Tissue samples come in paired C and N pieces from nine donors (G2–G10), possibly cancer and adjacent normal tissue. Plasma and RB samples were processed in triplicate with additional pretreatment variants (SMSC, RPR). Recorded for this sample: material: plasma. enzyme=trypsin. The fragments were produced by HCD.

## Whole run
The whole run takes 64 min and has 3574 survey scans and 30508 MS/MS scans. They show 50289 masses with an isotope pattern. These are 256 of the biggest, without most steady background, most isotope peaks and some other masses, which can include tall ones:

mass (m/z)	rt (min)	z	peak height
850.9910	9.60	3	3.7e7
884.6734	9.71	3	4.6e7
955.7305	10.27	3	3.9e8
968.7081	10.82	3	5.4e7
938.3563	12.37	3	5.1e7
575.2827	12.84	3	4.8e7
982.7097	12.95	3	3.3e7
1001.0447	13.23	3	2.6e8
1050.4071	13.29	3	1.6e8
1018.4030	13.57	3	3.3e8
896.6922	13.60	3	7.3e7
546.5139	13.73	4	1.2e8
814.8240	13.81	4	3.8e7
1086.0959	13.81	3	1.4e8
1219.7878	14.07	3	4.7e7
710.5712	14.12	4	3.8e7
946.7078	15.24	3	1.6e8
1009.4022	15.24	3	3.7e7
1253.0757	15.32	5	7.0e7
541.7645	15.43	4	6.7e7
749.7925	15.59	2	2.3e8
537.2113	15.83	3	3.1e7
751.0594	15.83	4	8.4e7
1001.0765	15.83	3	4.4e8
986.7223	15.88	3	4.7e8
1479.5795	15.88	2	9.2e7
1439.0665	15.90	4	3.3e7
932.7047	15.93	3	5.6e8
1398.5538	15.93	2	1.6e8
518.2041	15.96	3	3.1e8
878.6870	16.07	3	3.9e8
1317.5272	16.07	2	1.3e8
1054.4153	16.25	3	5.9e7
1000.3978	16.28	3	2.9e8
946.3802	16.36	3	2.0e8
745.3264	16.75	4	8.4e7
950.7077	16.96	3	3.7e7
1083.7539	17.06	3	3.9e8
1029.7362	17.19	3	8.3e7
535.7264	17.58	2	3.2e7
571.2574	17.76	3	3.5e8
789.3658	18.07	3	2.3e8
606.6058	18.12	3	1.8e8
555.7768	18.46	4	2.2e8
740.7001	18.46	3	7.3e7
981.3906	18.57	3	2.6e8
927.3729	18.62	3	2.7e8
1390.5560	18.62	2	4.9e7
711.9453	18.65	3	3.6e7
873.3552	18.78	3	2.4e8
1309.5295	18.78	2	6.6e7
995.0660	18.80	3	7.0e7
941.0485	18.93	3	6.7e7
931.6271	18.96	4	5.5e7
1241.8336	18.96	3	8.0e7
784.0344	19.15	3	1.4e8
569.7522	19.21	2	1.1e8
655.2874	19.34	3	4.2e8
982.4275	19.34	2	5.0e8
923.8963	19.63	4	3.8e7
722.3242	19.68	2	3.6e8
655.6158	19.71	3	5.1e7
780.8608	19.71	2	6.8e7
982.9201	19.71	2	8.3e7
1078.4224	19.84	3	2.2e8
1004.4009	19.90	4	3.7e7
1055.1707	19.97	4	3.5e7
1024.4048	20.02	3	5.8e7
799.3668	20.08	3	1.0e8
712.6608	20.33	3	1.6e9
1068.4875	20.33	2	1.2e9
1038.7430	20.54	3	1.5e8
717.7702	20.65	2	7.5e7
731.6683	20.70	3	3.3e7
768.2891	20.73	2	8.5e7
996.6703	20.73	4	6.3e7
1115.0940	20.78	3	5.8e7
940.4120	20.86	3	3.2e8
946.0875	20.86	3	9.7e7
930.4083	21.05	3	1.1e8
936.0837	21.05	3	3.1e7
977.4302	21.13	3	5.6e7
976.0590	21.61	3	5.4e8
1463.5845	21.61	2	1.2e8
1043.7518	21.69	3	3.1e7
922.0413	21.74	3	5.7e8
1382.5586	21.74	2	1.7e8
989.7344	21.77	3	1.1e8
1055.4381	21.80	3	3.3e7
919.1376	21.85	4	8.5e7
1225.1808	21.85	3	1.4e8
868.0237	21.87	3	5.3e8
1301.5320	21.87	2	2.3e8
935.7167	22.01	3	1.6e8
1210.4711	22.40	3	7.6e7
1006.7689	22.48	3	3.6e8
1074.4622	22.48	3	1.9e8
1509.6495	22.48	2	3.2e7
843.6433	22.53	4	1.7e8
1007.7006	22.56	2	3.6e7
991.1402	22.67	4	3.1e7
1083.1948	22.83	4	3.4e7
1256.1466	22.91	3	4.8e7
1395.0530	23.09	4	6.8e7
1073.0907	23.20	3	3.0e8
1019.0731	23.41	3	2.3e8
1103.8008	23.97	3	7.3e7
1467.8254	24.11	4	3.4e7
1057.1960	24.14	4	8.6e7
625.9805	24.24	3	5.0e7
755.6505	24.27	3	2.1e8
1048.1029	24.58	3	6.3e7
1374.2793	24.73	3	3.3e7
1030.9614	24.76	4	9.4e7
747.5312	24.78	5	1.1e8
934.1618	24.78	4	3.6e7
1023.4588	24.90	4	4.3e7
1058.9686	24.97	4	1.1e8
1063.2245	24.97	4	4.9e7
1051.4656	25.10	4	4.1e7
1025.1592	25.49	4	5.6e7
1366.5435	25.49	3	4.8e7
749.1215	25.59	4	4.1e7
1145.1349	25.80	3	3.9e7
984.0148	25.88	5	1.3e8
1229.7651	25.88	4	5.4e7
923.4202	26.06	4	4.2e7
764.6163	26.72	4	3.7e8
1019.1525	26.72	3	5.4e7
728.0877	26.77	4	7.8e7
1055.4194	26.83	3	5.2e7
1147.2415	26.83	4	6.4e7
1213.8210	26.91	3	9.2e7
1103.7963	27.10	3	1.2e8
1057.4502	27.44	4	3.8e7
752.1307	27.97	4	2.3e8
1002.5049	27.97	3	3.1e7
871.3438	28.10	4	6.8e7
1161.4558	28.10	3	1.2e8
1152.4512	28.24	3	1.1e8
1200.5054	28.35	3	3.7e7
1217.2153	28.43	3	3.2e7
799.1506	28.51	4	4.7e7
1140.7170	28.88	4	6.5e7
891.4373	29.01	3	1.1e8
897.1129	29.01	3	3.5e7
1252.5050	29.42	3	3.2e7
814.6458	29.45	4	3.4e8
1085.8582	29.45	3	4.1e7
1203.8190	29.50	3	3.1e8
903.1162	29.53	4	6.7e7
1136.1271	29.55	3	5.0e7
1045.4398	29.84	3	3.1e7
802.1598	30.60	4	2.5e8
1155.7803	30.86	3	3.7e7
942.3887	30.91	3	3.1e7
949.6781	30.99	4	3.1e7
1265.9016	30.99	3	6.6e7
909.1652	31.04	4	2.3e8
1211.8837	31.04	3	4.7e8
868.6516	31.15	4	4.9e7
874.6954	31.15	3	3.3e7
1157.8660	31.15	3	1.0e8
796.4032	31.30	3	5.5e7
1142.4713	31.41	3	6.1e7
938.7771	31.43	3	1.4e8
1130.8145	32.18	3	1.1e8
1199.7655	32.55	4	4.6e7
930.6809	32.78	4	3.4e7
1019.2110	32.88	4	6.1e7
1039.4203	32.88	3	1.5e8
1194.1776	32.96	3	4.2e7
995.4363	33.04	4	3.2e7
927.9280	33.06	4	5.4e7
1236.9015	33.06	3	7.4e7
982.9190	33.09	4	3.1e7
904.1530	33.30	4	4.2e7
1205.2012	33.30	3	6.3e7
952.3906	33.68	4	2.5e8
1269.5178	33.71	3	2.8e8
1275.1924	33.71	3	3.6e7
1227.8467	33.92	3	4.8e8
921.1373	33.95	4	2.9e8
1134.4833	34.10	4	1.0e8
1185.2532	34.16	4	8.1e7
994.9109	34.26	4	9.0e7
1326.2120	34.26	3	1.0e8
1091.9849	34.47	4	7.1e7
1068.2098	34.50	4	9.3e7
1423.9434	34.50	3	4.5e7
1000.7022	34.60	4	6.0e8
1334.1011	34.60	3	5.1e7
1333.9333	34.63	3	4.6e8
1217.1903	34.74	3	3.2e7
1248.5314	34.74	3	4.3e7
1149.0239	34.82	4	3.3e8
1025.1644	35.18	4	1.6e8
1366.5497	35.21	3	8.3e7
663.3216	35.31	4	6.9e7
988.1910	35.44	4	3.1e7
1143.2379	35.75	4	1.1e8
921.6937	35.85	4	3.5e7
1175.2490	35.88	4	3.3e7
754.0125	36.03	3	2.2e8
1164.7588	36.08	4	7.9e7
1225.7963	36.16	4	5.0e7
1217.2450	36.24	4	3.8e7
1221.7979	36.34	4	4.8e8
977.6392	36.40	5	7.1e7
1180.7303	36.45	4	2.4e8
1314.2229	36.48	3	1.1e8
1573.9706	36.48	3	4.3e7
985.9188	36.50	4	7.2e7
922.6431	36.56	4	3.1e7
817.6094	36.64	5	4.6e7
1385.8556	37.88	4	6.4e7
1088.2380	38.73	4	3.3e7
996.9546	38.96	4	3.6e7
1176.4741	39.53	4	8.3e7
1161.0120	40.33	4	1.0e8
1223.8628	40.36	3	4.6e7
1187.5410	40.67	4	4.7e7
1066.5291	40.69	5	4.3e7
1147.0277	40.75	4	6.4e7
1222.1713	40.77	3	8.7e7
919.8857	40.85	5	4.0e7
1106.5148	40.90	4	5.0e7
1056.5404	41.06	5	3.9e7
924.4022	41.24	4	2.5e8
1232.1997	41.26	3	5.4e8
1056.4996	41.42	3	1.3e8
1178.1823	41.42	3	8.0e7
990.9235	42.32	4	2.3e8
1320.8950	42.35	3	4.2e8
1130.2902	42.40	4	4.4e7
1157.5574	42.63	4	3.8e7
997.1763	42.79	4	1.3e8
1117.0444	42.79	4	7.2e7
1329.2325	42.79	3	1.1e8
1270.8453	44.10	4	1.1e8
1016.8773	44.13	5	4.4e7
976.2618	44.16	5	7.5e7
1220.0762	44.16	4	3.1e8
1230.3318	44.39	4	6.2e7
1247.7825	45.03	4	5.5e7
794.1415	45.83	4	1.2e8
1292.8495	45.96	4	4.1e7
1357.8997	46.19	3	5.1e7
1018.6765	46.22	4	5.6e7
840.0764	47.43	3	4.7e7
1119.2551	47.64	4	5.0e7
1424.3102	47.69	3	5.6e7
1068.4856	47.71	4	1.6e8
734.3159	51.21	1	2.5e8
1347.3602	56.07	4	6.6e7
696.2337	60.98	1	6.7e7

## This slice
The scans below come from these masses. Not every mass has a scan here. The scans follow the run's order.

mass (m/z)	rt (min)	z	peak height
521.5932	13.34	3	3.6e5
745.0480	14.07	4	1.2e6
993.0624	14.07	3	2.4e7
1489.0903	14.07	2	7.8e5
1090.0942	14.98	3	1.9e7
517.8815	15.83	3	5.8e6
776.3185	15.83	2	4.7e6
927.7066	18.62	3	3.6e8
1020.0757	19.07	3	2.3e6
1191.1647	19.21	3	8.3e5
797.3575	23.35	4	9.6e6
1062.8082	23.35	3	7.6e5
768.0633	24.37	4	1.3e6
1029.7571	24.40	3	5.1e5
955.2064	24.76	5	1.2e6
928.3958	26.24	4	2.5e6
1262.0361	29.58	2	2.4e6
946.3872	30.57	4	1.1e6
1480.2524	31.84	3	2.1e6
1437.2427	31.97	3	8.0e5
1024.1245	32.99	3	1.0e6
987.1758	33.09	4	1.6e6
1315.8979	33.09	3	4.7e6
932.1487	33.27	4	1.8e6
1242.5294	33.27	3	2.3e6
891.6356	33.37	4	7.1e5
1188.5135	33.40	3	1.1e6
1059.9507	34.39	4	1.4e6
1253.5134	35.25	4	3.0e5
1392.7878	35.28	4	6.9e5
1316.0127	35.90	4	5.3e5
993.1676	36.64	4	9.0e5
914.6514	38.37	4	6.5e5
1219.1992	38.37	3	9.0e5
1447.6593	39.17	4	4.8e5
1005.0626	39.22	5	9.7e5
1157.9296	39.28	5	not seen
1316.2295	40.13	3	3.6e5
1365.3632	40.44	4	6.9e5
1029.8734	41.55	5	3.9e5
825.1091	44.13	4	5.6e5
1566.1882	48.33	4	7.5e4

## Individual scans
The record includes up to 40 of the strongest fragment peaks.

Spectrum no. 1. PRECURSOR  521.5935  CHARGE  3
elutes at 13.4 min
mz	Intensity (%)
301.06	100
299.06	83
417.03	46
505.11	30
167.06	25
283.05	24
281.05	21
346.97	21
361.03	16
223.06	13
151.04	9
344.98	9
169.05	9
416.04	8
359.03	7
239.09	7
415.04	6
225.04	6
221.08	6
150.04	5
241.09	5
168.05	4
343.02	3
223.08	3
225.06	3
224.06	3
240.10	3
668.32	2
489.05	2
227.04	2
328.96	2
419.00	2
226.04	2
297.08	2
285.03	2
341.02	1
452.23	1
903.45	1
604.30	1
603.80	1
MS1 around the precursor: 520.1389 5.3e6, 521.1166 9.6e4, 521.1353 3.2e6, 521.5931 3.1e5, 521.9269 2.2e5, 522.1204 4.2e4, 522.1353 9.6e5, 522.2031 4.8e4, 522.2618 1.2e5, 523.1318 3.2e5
Peptide candidates:
* AGVETTTPSKQSNN(+0.98)K | unlikely, 35%
* AGVETTTPSKQSN(+0.98)NK | unlikely, 15%
Labelled peaks (first sequence):
668.32	y12++
452.23	y8++
903.45	y8+
604.30	y11++ 13C
603.80	y11++

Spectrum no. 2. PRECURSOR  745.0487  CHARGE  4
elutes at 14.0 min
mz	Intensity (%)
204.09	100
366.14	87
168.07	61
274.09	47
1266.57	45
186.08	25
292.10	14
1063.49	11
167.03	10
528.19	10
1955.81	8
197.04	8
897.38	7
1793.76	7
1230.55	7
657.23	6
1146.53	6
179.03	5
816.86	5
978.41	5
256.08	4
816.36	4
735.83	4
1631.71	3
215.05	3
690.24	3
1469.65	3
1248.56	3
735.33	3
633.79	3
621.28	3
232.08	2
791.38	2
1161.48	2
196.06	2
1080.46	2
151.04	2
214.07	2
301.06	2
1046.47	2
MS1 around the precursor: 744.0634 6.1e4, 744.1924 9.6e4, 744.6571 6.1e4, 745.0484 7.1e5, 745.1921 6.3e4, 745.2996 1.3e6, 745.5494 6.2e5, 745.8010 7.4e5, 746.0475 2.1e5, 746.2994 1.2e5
Peptide candidates:
* N(+1913.68)GTAVC(+57.02)ATNR | probable, 90%
Labelled peaks:
204.09	HexNAc
366.14	HexHexNAc
168.07	HexNAc-2H2O
274.09	NeuAc-H2O
1266.57	Y1+
186.08	HexNAc-H2O
292.10	NeuAc
1063.49	Y0+
528.19	Hex2HexNAc
1955.81	Y5+
897.38	Y4++
1793.76	Y4+
657.23	HexHexNAcNeuAc
816.86	Y3++ 13C
978.41	Y5++
816.36	Y3++
735.83	Y2++ 13C
1631.71	Y3+
1469.65	Y2+
735.33	Y2++
633.79	Y1++
621.28	y5+
791.38	y7+

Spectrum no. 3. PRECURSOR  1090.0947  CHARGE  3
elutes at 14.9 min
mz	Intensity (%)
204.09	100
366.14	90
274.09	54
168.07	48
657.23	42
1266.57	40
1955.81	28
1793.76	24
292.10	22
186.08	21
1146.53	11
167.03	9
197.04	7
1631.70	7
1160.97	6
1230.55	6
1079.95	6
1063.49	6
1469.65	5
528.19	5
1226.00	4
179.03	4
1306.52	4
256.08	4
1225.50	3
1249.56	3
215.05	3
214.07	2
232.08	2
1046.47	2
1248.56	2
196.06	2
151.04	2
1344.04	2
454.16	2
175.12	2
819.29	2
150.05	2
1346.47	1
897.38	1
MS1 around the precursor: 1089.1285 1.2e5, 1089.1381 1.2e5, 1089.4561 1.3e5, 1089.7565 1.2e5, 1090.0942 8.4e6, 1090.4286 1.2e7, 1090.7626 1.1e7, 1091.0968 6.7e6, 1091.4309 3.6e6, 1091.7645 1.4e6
Peptide candidates: not identified

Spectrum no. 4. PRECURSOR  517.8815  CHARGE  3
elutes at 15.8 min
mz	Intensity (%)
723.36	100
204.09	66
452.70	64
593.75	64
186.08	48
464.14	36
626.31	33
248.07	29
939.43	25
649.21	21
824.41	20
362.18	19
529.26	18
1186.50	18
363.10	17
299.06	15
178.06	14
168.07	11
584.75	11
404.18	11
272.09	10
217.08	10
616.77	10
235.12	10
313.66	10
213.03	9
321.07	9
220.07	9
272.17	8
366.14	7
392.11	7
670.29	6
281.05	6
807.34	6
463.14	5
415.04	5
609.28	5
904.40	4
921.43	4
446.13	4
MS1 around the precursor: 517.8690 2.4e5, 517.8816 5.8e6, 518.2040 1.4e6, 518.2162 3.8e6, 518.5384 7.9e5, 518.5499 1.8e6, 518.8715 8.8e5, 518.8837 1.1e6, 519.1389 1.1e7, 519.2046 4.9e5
Peptide candidates:
* SC(+57.02)DTPPPC(+57.02)PR, carrying O-linked sugar of composition HexNAc1Hex1 (+365.132 Da) at an undetermined site | probable, 90%
Labelled peaks:
723.36	y6+
204.09	HexNAc
593.75	Y0++
186.08	HexNAc-H2O
464.14	b4+
626.31	y5+
248.07	b2+
939.43	y8+
824.41	y7+
362.18	y6++
529.26	y4+
1186.50	Y0+
363.10	b3+
168.07	HexNAc-2H2O
217.08	DT internal
313.66	y5++
220.07	a2+
272.17	y2+
366.14	HexHexNAc
609.28	y5-NH3+
921.43	y8-H2O+
446.13	b4-H2O+

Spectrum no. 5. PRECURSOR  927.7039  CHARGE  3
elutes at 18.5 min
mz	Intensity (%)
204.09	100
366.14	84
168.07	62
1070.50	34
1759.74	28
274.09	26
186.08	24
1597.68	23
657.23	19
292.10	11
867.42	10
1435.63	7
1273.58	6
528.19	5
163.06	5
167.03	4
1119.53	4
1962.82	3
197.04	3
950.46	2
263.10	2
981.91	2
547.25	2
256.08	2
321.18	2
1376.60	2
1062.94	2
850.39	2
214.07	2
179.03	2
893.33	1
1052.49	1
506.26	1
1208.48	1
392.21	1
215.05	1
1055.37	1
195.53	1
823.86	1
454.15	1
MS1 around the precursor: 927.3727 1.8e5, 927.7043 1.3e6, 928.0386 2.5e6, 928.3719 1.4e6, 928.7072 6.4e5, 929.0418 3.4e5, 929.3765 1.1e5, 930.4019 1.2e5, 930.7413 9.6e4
Peptide candidates:
* DFVN(+1913.68)ASSK | probable, 90%
Labelled peaks:
204.09	HexNAc
366.14	HexHexNAc
168.07	HexNAc-2H2O
1070.50	Y1+
1759.74	Y5+
274.09	NeuAc-H2O
186.08	HexNAc-H2O
1597.68	Y4+
657.23	HexHexNAcNeuAc
292.10	NeuAc
867.42	Y0+
1435.63	Y3+
1273.58	Y2+
528.19	Hex2HexNAc
263.10	b2+
547.25	b5+
321.18	y3+
506.26	y5+
392.21	y4+

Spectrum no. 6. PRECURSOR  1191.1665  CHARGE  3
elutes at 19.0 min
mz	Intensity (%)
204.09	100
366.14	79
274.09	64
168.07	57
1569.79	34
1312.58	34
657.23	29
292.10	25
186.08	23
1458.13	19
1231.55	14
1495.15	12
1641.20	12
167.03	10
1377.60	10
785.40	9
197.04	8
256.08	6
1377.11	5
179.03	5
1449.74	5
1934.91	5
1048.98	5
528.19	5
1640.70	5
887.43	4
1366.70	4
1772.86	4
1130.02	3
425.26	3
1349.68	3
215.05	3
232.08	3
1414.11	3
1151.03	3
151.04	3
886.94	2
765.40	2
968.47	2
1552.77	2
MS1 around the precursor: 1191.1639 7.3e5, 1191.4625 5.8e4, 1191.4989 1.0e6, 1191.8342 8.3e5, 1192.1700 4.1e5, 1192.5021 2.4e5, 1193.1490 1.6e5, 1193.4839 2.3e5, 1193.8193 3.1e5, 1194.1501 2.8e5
Peptide candidates: no peptide assigned

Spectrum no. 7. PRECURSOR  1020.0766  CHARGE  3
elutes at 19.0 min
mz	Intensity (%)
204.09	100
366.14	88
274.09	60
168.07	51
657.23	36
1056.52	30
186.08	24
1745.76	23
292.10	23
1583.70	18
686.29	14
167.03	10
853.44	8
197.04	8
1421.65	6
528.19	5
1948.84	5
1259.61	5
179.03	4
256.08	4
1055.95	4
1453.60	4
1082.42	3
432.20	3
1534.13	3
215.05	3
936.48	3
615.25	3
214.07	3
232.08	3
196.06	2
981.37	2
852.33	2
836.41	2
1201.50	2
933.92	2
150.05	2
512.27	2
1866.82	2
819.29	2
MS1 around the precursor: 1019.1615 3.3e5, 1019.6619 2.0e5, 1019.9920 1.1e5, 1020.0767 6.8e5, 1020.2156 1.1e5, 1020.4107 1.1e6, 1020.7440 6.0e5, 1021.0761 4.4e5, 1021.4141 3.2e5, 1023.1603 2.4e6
Peptide candidates: no confident match

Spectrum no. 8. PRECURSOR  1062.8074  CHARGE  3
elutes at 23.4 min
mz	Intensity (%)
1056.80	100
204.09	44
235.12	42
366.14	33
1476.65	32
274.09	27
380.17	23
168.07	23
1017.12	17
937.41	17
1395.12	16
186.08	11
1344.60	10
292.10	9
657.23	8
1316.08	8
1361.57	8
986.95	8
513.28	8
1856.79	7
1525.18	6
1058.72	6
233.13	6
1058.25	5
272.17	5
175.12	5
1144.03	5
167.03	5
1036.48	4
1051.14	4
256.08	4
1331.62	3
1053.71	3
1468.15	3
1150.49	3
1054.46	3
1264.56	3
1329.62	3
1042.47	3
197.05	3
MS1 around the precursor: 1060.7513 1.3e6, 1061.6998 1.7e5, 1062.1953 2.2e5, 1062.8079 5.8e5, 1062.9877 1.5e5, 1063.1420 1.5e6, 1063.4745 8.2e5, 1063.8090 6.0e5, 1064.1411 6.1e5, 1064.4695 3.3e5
Peptide candidates:
* HPYTGPSC(+57.02)SQVVPVC(+57.02)RPNPC(+57.02)QNGATC(+57.02)SR | probable, 90%
Labelled peaks:
1056.80	precursor-H2O+++
235.12	b2+
1476.65	y26++
380.17	b3-H2O+
1017.12	y27+++
937.41	y16++
1395.12	y25++
1344.60	y24++
1316.08	y23++
1361.57	y12+
986.95	y17++
1856.79	y16-NH3+
1525.18	y27++
175.12	y1+
1144.03	y20++
1036.48	y18++
1468.15	y26-NH3++

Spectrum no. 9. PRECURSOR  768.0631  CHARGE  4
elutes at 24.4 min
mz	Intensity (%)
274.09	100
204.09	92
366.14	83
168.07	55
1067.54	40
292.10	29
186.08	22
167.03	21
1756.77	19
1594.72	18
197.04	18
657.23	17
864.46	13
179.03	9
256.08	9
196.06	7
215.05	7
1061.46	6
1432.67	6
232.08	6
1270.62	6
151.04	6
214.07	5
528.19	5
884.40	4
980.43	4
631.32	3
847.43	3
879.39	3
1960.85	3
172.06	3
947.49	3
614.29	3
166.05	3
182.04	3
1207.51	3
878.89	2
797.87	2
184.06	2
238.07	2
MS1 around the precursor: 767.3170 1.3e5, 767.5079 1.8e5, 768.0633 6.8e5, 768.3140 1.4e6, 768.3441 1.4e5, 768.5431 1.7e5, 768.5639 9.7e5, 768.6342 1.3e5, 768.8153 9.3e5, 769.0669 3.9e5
Peptide candidates: not identified

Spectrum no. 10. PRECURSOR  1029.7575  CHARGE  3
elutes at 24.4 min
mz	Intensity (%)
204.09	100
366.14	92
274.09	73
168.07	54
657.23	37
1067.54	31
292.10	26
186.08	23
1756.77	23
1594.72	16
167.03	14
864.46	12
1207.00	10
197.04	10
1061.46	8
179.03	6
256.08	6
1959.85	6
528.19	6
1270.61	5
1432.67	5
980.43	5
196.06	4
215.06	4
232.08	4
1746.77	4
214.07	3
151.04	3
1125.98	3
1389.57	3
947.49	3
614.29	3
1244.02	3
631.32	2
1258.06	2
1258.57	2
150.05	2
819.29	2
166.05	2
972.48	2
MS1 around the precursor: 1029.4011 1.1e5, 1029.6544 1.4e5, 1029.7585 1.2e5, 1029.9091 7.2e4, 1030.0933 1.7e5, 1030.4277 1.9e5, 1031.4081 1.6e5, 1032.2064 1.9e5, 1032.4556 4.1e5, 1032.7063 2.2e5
Peptide candidates: no reliable match

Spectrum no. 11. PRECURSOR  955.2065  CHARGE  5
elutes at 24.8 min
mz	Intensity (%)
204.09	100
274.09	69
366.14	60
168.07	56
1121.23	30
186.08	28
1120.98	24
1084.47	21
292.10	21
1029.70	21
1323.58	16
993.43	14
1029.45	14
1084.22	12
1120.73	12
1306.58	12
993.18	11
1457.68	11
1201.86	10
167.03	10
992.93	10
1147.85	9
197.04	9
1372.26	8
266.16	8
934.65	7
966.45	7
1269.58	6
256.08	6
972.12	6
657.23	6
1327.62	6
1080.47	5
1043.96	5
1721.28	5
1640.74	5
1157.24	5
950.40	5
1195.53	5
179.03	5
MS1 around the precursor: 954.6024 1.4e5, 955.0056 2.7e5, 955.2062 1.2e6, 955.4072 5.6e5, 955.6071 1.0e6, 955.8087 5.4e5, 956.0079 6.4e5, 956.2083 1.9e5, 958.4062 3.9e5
Peptide candidates: no peptide assigned

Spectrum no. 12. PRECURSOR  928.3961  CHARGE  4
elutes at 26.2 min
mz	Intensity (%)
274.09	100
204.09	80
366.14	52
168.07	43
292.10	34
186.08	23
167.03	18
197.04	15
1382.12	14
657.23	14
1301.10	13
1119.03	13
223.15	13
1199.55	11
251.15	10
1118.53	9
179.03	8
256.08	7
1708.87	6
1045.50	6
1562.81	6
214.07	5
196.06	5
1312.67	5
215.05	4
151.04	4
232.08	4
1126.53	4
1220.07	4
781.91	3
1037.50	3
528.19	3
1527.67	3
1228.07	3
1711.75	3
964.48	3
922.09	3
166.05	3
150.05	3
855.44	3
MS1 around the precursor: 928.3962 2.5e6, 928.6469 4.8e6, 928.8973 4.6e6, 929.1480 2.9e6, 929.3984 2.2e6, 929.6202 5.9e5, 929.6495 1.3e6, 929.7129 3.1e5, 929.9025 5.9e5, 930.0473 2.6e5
Peptide candidates: unassigned

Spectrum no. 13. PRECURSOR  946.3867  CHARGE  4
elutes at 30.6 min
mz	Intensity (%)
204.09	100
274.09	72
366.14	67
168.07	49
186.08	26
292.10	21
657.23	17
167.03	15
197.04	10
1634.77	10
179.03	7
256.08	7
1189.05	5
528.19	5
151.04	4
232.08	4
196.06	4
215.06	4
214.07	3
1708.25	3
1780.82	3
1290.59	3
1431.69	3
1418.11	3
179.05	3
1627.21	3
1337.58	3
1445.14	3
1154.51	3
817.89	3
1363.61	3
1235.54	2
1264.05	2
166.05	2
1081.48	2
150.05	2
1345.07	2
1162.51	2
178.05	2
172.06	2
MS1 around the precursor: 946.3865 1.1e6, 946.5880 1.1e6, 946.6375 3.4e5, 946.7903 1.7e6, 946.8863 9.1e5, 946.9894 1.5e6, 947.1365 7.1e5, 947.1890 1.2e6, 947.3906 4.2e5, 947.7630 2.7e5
Peptide candidates: not identified

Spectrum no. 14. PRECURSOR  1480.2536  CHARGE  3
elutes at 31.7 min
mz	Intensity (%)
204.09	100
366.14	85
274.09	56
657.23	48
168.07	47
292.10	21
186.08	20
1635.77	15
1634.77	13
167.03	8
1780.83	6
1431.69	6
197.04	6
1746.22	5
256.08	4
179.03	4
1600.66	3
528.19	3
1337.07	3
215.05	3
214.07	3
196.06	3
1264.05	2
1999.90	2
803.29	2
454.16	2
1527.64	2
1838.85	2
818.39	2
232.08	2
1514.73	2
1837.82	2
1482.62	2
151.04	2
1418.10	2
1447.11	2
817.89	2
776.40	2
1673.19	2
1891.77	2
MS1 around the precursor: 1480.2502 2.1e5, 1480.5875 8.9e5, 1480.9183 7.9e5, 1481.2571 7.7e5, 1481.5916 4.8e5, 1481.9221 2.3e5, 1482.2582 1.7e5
Peptide candidates: unassigned

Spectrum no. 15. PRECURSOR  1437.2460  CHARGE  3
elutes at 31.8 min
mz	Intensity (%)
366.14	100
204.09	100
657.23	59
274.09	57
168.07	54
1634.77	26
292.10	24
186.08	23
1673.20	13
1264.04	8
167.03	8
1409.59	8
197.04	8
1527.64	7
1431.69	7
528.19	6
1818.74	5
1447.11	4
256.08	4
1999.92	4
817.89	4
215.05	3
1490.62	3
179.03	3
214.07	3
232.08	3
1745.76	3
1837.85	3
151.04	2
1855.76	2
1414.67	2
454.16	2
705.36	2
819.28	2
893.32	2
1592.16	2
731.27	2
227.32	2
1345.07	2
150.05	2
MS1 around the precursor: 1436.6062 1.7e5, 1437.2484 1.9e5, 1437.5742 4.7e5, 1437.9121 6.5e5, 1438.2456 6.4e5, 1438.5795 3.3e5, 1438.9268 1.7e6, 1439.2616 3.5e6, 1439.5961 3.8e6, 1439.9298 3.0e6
Peptide candidates: no peptide assigned

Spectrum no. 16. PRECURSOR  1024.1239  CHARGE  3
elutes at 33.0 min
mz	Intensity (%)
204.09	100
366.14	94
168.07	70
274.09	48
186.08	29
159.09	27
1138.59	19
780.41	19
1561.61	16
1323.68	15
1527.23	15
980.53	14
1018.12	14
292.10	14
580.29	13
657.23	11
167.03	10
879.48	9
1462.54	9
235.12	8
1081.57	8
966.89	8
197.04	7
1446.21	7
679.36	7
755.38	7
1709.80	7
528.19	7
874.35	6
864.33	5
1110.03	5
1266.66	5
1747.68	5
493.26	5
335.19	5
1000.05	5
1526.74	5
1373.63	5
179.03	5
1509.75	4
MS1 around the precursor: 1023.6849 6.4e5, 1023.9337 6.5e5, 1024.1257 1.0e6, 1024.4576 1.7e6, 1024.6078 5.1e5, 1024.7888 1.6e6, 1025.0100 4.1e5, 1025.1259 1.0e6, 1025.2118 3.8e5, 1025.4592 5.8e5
Peptide candidates: unidentified

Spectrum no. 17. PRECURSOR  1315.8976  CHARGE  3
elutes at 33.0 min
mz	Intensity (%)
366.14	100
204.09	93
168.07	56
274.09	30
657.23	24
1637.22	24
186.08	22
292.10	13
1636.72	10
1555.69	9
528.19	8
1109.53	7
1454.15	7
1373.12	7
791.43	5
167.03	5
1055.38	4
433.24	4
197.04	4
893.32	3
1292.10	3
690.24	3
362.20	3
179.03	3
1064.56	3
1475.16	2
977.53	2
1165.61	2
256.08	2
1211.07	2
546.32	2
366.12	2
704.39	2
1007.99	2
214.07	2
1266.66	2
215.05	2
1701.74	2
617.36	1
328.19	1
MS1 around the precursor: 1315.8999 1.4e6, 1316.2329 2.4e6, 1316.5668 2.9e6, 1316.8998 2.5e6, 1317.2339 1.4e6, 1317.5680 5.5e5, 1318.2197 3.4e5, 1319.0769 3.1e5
Peptide candidates:
* VIDFNC(+57.02)TTSSVSSALANTK carrying about 1931 Da of N-glycan of unsettled composition | probable, 90%
Labelled peaks:
366.14	HexHexNAc
204.09	HexNAc
168.07	HexNAc-2H2O
186.08	HexNAc-H2O
528.19	Hex2HexNAc
1109.53	Y1++
1454.15	Y5++
1373.12	Y4++
791.43	y8+
433.24	y4+
1292.10	Y3++
362.20	y3+
1064.56	y11+
977.53	y10+
1165.61	y12+
1211.07	Y2++
546.32	y5+
704.39	y7+
1007.99	Y0++
1266.66	y13+
617.36	y6+
328.19	b3+

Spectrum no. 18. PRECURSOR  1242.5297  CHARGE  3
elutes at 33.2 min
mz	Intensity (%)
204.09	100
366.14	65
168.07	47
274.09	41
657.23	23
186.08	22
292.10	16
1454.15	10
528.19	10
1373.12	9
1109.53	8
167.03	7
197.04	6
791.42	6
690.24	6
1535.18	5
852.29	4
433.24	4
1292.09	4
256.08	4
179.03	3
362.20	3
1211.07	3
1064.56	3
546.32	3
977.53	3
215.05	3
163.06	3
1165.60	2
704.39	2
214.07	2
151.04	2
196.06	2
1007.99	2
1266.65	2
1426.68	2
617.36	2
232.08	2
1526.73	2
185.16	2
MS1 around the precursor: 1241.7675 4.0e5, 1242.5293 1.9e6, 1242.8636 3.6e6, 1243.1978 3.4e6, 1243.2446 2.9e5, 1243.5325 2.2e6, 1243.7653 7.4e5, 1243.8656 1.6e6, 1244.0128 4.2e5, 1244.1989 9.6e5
Peptide candidates:
* VIDFN(+1710.60)C(+57.02)TTSSVSSALANTK | probable, 90%
Labelled peaks:
204.09	HexNAc
366.14	HexHexNAc
168.07	HexNAc-2H2O
274.09	NeuAc-H2O
657.23	HexHexNAcNeuAc
186.08	HexNAc-H2O
292.10	NeuAc
1454.15	Y5++
528.19	Hex2HexNAc
1373.12	Y4++
1109.53	Y1++
791.42	y8+
433.24	y4+
1292.09	Y3++
362.20	y3+
1211.07	Y2++
1064.56	y11+
546.32	y5+
977.53	y10+
1165.60	y12+
704.39	y7+
1007.99	Y0++
1266.65	y13+
1426.68	y14+
617.36	y6+
185.16	a2+

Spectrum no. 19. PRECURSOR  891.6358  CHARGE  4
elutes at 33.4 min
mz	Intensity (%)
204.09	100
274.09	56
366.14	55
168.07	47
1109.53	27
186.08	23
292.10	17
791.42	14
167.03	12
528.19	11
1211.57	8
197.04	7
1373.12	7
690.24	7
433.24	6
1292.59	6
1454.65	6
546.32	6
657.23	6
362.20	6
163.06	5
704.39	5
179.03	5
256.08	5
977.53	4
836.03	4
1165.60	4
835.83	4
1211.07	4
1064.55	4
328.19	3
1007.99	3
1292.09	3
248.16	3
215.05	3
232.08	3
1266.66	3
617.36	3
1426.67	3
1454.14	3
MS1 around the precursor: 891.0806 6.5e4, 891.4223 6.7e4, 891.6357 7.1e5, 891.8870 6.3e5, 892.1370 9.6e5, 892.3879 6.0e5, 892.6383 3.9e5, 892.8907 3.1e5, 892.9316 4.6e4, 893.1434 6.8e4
Peptide candidates:
* VIDFN(+1548.54)C(+57.02)TTSSVSSALANTK | probable, 90%
Labelled peaks:
204.09	HexNAc
274.09	NeuAc-H2O
366.14	HexHexNAc
168.07	HexNAc-2H2O
1109.53	Y1++
186.08	HexNAc-H2O
292.10	NeuAc
791.42	y8+
528.19	Hex2HexNAc
1211.57	Y2++ 13C
1373.12	Y4++
433.24	y4+
1292.59	Y3++ 13C
1454.65	Y5++ 13C
546.32	y5+
657.23	HexHexNAcNeuAc
362.20	y3+
704.39	y7+
977.53	y10+
1165.60	y12+
1211.07	Y2++
1064.55	y11+
328.19	b3+
1007.99	Y0++
1292.09	Y3++
248.16	y2+
1266.66	y13+
617.36	y6+
1454.14	Y5++

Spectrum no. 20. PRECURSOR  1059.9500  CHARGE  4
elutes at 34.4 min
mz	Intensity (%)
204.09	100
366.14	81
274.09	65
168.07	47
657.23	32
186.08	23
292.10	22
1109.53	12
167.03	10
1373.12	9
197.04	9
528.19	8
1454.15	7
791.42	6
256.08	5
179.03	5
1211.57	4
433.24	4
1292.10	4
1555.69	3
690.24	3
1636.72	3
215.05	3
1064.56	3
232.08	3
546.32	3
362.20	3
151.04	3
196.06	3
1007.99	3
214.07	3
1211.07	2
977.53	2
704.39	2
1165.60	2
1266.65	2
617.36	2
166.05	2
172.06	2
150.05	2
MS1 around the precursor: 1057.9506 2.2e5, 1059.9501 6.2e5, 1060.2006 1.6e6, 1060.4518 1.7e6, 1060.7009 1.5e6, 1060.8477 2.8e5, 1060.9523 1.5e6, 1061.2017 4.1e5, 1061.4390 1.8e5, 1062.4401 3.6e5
Peptide candidates:
* VIDFNC(+57.02)TTSSVSSALANTK with an N-glycan of about 2222 Da, composition not settled | probable, 90%
Labelled peaks:
204.09	HexNAc
366.14	HexHexNAc
274.09	NeuAc-H2O
168.07	HexNAc-2H2O
657.23	HexHexNAcNeuAc
186.08	HexNAc-H2O
292.10	NeuAc
1109.53	Y1++
1373.12	Y4++
528.19	Hex2HexNAc
1454.15	Y5++
791.42	y8+
1211.57	Y2++ 13C
433.24	y4+
1292.10	Y3++
1064.56	y11+
546.32	y5+
362.20	y3+
1007.99	Y0++
1211.07	Y2++
977.53	y10+
704.39	y7+
1165.60	y12+
1266.65	y13+
617.36	y6+

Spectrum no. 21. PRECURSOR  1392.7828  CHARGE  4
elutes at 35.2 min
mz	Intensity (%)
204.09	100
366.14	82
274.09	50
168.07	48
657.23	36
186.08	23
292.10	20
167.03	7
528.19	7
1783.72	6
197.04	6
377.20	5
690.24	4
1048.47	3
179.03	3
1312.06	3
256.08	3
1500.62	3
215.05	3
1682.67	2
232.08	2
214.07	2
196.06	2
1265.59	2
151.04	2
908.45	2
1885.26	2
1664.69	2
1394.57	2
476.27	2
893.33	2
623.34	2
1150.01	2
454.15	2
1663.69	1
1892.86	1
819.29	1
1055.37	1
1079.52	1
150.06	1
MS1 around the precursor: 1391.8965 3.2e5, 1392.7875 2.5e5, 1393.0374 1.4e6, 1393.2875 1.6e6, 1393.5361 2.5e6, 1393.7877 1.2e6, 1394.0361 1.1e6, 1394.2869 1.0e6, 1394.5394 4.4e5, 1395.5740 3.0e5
Peptide candidates:
* YFYN(+2204.77)GTSMAC(+57.02)ETFQYGGC(+57.02)M(+15.99)GNGNNFVTEK | probable, 90%
Labelled peaks:
204.09	HexNAc
366.14	HexHexNAc
274.09	NeuAc-H2O
168.07	HexNAc-2H2O
657.23	HexHexNAcNeuAc
186.08	HexNAc-H2O
292.10	NeuAc
528.19	Hex2HexNAc
1783.72	Y1++
377.20	y3+
1500.62	y14+
1682.67	b14-H2O+
908.45	y8+
1885.26	Y2++
1664.69	y15+ 13C
476.27	y4+
623.34	y5+
1663.69	y15+
1079.52	y10+

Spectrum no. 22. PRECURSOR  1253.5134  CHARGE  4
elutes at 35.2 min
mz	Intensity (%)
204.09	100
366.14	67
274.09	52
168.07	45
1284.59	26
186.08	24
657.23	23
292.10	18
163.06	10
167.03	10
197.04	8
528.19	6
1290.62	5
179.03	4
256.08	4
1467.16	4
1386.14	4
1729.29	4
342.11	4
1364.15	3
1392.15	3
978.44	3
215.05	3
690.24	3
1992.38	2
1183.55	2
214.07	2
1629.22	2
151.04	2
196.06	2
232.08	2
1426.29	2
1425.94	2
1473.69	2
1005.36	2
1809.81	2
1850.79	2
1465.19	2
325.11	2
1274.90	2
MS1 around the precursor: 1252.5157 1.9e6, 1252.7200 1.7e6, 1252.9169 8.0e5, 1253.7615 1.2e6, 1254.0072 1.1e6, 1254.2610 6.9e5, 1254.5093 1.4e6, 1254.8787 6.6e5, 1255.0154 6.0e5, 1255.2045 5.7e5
Peptide candidates: unassigned

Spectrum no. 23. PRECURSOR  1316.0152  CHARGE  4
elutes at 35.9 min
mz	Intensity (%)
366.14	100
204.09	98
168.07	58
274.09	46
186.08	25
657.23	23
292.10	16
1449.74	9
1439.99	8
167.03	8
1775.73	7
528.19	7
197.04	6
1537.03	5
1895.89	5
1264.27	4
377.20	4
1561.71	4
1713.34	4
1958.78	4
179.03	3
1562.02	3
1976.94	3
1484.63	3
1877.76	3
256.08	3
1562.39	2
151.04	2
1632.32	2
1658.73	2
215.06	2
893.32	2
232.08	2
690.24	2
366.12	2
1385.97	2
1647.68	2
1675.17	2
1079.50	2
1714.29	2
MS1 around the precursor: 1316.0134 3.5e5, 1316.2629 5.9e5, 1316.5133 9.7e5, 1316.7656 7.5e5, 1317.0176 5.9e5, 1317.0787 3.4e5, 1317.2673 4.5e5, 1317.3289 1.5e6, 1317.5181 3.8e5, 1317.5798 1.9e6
Peptide candidates: unknown

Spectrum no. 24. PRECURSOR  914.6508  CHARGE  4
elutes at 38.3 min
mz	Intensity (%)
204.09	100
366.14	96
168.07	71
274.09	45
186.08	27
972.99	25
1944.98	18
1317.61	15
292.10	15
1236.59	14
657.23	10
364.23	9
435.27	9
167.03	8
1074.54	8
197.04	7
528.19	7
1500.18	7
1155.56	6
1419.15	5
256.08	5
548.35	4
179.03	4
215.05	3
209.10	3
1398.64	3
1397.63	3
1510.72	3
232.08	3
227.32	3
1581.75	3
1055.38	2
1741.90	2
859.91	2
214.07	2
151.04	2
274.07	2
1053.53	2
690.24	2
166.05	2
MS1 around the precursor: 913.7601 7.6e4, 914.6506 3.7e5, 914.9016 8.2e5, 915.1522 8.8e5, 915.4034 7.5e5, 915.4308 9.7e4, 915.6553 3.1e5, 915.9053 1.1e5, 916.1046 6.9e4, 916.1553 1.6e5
Peptide candidates:
* LLHALGGDDFLGMLN(+1913.68)R | probable, 90%
Labelled peaks:
204.09	HexNAc
366.14	HexHexNAc
168.07	HexNAc-2H2O
274.09	NeuAc-H2O
186.08	HexNAc-H2O
972.99	Y1++
1944.98	Y1+
1317.61	Y5++
292.10	NeuAc
1236.59	Y4++
657.23	HexHexNAcNeuAc
364.23	b3+
435.27	b4+
1074.54	Y2++
528.19	Hex2HexNAc
1155.56	Y3++
548.35	b5+
209.10	HA internal
1741.90	Y0+

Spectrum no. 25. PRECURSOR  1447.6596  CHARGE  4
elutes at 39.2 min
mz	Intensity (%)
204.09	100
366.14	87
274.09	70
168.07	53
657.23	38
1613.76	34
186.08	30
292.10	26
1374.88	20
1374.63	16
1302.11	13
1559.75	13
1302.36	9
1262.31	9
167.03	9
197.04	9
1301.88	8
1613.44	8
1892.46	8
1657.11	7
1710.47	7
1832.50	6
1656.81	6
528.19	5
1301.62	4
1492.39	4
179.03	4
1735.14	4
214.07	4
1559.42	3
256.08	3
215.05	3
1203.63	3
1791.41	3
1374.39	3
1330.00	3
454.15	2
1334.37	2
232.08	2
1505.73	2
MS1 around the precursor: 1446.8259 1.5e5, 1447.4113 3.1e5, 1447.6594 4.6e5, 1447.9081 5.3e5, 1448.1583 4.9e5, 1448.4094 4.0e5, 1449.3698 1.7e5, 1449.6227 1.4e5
Peptide candidates: no reliable match

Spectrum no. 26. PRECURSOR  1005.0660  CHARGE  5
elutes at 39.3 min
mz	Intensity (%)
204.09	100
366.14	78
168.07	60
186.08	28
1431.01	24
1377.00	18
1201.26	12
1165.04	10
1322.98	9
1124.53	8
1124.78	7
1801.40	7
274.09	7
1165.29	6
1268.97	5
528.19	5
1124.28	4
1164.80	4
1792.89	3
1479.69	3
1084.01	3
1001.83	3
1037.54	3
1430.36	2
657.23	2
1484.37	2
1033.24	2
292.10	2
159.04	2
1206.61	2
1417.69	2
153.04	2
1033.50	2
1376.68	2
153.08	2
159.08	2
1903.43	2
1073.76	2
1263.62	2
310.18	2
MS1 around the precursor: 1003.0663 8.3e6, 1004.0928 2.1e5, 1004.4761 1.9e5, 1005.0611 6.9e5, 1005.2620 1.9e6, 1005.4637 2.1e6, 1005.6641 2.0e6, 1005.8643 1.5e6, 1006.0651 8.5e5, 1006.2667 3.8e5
Peptide candidates: none found

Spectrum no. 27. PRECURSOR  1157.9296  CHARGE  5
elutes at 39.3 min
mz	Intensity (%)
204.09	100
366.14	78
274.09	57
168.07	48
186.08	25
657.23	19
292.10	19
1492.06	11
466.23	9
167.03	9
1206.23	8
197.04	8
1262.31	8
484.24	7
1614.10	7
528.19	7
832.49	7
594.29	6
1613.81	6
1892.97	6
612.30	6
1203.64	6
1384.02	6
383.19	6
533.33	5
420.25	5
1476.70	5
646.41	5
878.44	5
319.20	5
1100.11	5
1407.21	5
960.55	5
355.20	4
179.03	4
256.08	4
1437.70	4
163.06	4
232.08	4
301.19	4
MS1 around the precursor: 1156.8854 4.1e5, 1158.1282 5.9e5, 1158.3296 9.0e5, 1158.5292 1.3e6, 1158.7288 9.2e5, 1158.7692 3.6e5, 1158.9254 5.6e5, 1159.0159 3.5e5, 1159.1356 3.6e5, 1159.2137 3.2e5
Peptide candidates: no peptide assigned

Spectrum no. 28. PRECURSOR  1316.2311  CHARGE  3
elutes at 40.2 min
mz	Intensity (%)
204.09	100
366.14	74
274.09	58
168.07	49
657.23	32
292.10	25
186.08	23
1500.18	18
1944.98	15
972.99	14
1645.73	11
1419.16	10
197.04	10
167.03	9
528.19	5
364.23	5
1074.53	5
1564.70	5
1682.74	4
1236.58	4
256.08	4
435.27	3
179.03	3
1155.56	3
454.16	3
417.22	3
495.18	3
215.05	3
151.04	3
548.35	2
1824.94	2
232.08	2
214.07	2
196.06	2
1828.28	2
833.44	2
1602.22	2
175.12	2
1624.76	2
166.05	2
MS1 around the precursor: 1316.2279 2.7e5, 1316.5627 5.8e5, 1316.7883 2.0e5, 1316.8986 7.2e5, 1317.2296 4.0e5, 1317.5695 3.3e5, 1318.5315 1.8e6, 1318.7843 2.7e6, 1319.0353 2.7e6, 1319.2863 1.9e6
Peptide candidates: no reliable match

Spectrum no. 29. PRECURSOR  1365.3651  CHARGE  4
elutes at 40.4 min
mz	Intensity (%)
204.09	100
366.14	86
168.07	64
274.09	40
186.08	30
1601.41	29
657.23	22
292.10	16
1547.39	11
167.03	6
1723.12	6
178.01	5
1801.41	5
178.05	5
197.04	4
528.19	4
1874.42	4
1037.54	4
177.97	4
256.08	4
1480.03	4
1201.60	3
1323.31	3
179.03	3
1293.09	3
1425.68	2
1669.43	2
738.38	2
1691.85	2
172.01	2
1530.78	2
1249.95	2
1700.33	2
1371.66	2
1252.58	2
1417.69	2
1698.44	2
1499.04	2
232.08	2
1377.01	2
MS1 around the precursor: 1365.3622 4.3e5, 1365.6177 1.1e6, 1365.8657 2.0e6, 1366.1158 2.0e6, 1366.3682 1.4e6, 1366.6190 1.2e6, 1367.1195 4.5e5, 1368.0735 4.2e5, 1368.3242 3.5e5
Peptide candidates: no peptide assigned

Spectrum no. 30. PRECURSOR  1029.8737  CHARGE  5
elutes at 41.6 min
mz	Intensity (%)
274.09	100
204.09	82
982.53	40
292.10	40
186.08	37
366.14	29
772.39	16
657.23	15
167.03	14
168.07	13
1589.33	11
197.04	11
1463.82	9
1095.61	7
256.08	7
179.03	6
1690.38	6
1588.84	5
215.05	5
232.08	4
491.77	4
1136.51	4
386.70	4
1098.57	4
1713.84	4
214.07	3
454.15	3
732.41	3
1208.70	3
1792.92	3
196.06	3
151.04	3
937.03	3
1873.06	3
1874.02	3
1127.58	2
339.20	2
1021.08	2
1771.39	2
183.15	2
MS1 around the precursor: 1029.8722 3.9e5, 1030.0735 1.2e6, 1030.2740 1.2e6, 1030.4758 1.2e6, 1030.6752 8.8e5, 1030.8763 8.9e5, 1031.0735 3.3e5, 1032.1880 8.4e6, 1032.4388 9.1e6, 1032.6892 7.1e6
Peptide candidates: unidentified

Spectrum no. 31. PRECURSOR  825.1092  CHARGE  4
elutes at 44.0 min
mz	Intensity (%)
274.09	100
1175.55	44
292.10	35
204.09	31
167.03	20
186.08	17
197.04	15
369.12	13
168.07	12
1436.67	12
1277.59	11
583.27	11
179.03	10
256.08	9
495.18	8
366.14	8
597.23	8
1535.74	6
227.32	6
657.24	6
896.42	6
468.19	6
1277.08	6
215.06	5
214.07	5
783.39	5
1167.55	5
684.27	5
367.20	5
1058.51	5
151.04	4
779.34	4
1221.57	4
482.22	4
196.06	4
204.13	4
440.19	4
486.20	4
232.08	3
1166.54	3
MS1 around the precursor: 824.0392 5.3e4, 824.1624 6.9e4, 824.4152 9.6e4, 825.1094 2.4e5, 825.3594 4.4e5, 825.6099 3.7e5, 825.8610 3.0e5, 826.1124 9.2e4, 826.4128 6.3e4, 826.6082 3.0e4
Peptide candidates:
* EPC(+57.02)VESLVSQYFQTVTDYGK plus O-linked sugar of composition HexNAc1Hex1NeuAc2 (+947.323 Da), site not determined | probable, 90%
Labelled peaks:
274.09	NeuAc-H2O
1175.55	Y0++
292.10	NeuAc
204.09	HexNAc
186.08	HexNAc-H2O
369.12	b3-H2O+
168.07	HexNAc-2H2O
1436.67	y12+
1277.59	Y1++ 13C
583.27	y5+
366.14	HexHexNAc
597.23	b5-H2O+
1535.74	y13+
657.24	HexHexNAcNeuAc
896.42	b8-H2O+
468.19	b4-H2O+
1277.08	Y1++
783.39	y7+
684.27	b6-H2O+
367.20	y3+
1058.51	y9+
1221.57	y10+
482.22	y4+
204.13	y2+
486.20	b4+

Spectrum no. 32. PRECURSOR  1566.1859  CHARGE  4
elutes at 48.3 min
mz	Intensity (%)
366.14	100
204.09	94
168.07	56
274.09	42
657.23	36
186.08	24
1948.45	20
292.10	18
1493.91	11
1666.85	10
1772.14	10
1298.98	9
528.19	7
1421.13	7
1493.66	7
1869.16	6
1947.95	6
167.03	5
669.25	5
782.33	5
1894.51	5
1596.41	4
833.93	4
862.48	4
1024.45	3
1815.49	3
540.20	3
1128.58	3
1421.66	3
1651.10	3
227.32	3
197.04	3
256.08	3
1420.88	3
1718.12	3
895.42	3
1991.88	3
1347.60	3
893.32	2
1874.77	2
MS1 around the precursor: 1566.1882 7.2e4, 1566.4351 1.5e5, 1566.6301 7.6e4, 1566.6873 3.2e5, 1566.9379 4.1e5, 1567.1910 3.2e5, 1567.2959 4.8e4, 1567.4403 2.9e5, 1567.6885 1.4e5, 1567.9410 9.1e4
Peptide candidates: none found

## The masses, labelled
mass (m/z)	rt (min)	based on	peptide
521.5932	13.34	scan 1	AGVETTTPSKQSNN(+0.98)K (only a guess)
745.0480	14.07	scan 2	N(+1913.68)GTAVC(+57.02)ATNR
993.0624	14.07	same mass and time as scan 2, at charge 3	N(+1913.68)GTAVC(+57.02)ATNR
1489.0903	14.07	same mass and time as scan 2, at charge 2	N(+1913.68)GTAVC(+57.02)ATNR
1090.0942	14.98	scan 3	unknown
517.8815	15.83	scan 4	SC(+57.02)DTPPPC(+57.02)PR with O-linked sugar of composition HexNAc1Hex1 (+365.132 Da) (unlocalised)
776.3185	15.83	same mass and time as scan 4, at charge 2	SC(+57.02)DTPPPC(+57.02)PR and O-linked sugar of composition HexNAc1Hex1 (+365.132 Da), position not fixed by the fragments
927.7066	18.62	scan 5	DFVN(+1913.68)ASSK
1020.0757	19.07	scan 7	unknown
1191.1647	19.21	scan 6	unknown
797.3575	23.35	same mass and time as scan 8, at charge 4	HPYTGPSC(+57.02)SQVVPVC(+57.02)RPNPC(+57.02)QNGATC(+57.02)SR
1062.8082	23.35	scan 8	HPYTGPSC(+57.02)SQVVPVC(+57.02)RPNPC(+57.02)QNGATC(+57.02)SR
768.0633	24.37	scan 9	unknown
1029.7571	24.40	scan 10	unknown
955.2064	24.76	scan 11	unknown
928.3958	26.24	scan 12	unknown
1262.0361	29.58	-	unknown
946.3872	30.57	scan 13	unknown
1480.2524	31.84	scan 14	unknown
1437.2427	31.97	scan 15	unknown
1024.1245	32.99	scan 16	unknown
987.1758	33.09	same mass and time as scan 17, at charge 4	VIDFNC(+57.02)TTSSVSSALANTK carrying about 1931 Da of N-glycan of unsettled composition
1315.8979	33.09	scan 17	VIDFNC(+57.02)TTSSVSSALANTK, glycosylated (about 1931 Da of glycan, composition uncertain)
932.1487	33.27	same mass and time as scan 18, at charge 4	VIDFN(+1710.60)C(+57.02)TTSSVSSALANTK
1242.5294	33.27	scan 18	VIDFN(+1710.60)C(+57.02)TTSSVSSALANTK
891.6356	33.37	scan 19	VIDFN(+1548.54)C(+57.02)TTSSVSSALANTK
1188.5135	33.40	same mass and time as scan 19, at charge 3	VIDFN(+1548.54)C(+57.02)TTSSVSSALANTK
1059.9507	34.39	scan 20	VIDFNC(+57.02)TTSSVSSALANTK carrying about 2222 Da of N-glycan of unsettled composition
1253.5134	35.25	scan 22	unknown
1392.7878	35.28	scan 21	YFYN(+2204.77)GTSMAC(+57.02)ETFQYGGC(+57.02)M(+15.99)GNGNNFVTEK
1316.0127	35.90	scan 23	unknown
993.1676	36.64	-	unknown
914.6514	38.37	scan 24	LLHALGGDDFLGMLN(+1913.68)R
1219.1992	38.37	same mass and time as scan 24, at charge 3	LLHALGGDDFLGMLN(+1913.68)R
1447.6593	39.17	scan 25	unknown
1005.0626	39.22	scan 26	unknown
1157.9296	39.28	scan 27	unknown
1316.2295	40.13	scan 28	unknown
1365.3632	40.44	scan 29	unknown
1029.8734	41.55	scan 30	unknown
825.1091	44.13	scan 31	EPC(+57.02)VESLVSQYFQTVTDYGK plus O-linked sugar of composition HexNAc1Hex1NeuAc2 (+947.323 Da), site not determined
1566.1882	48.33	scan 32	unknown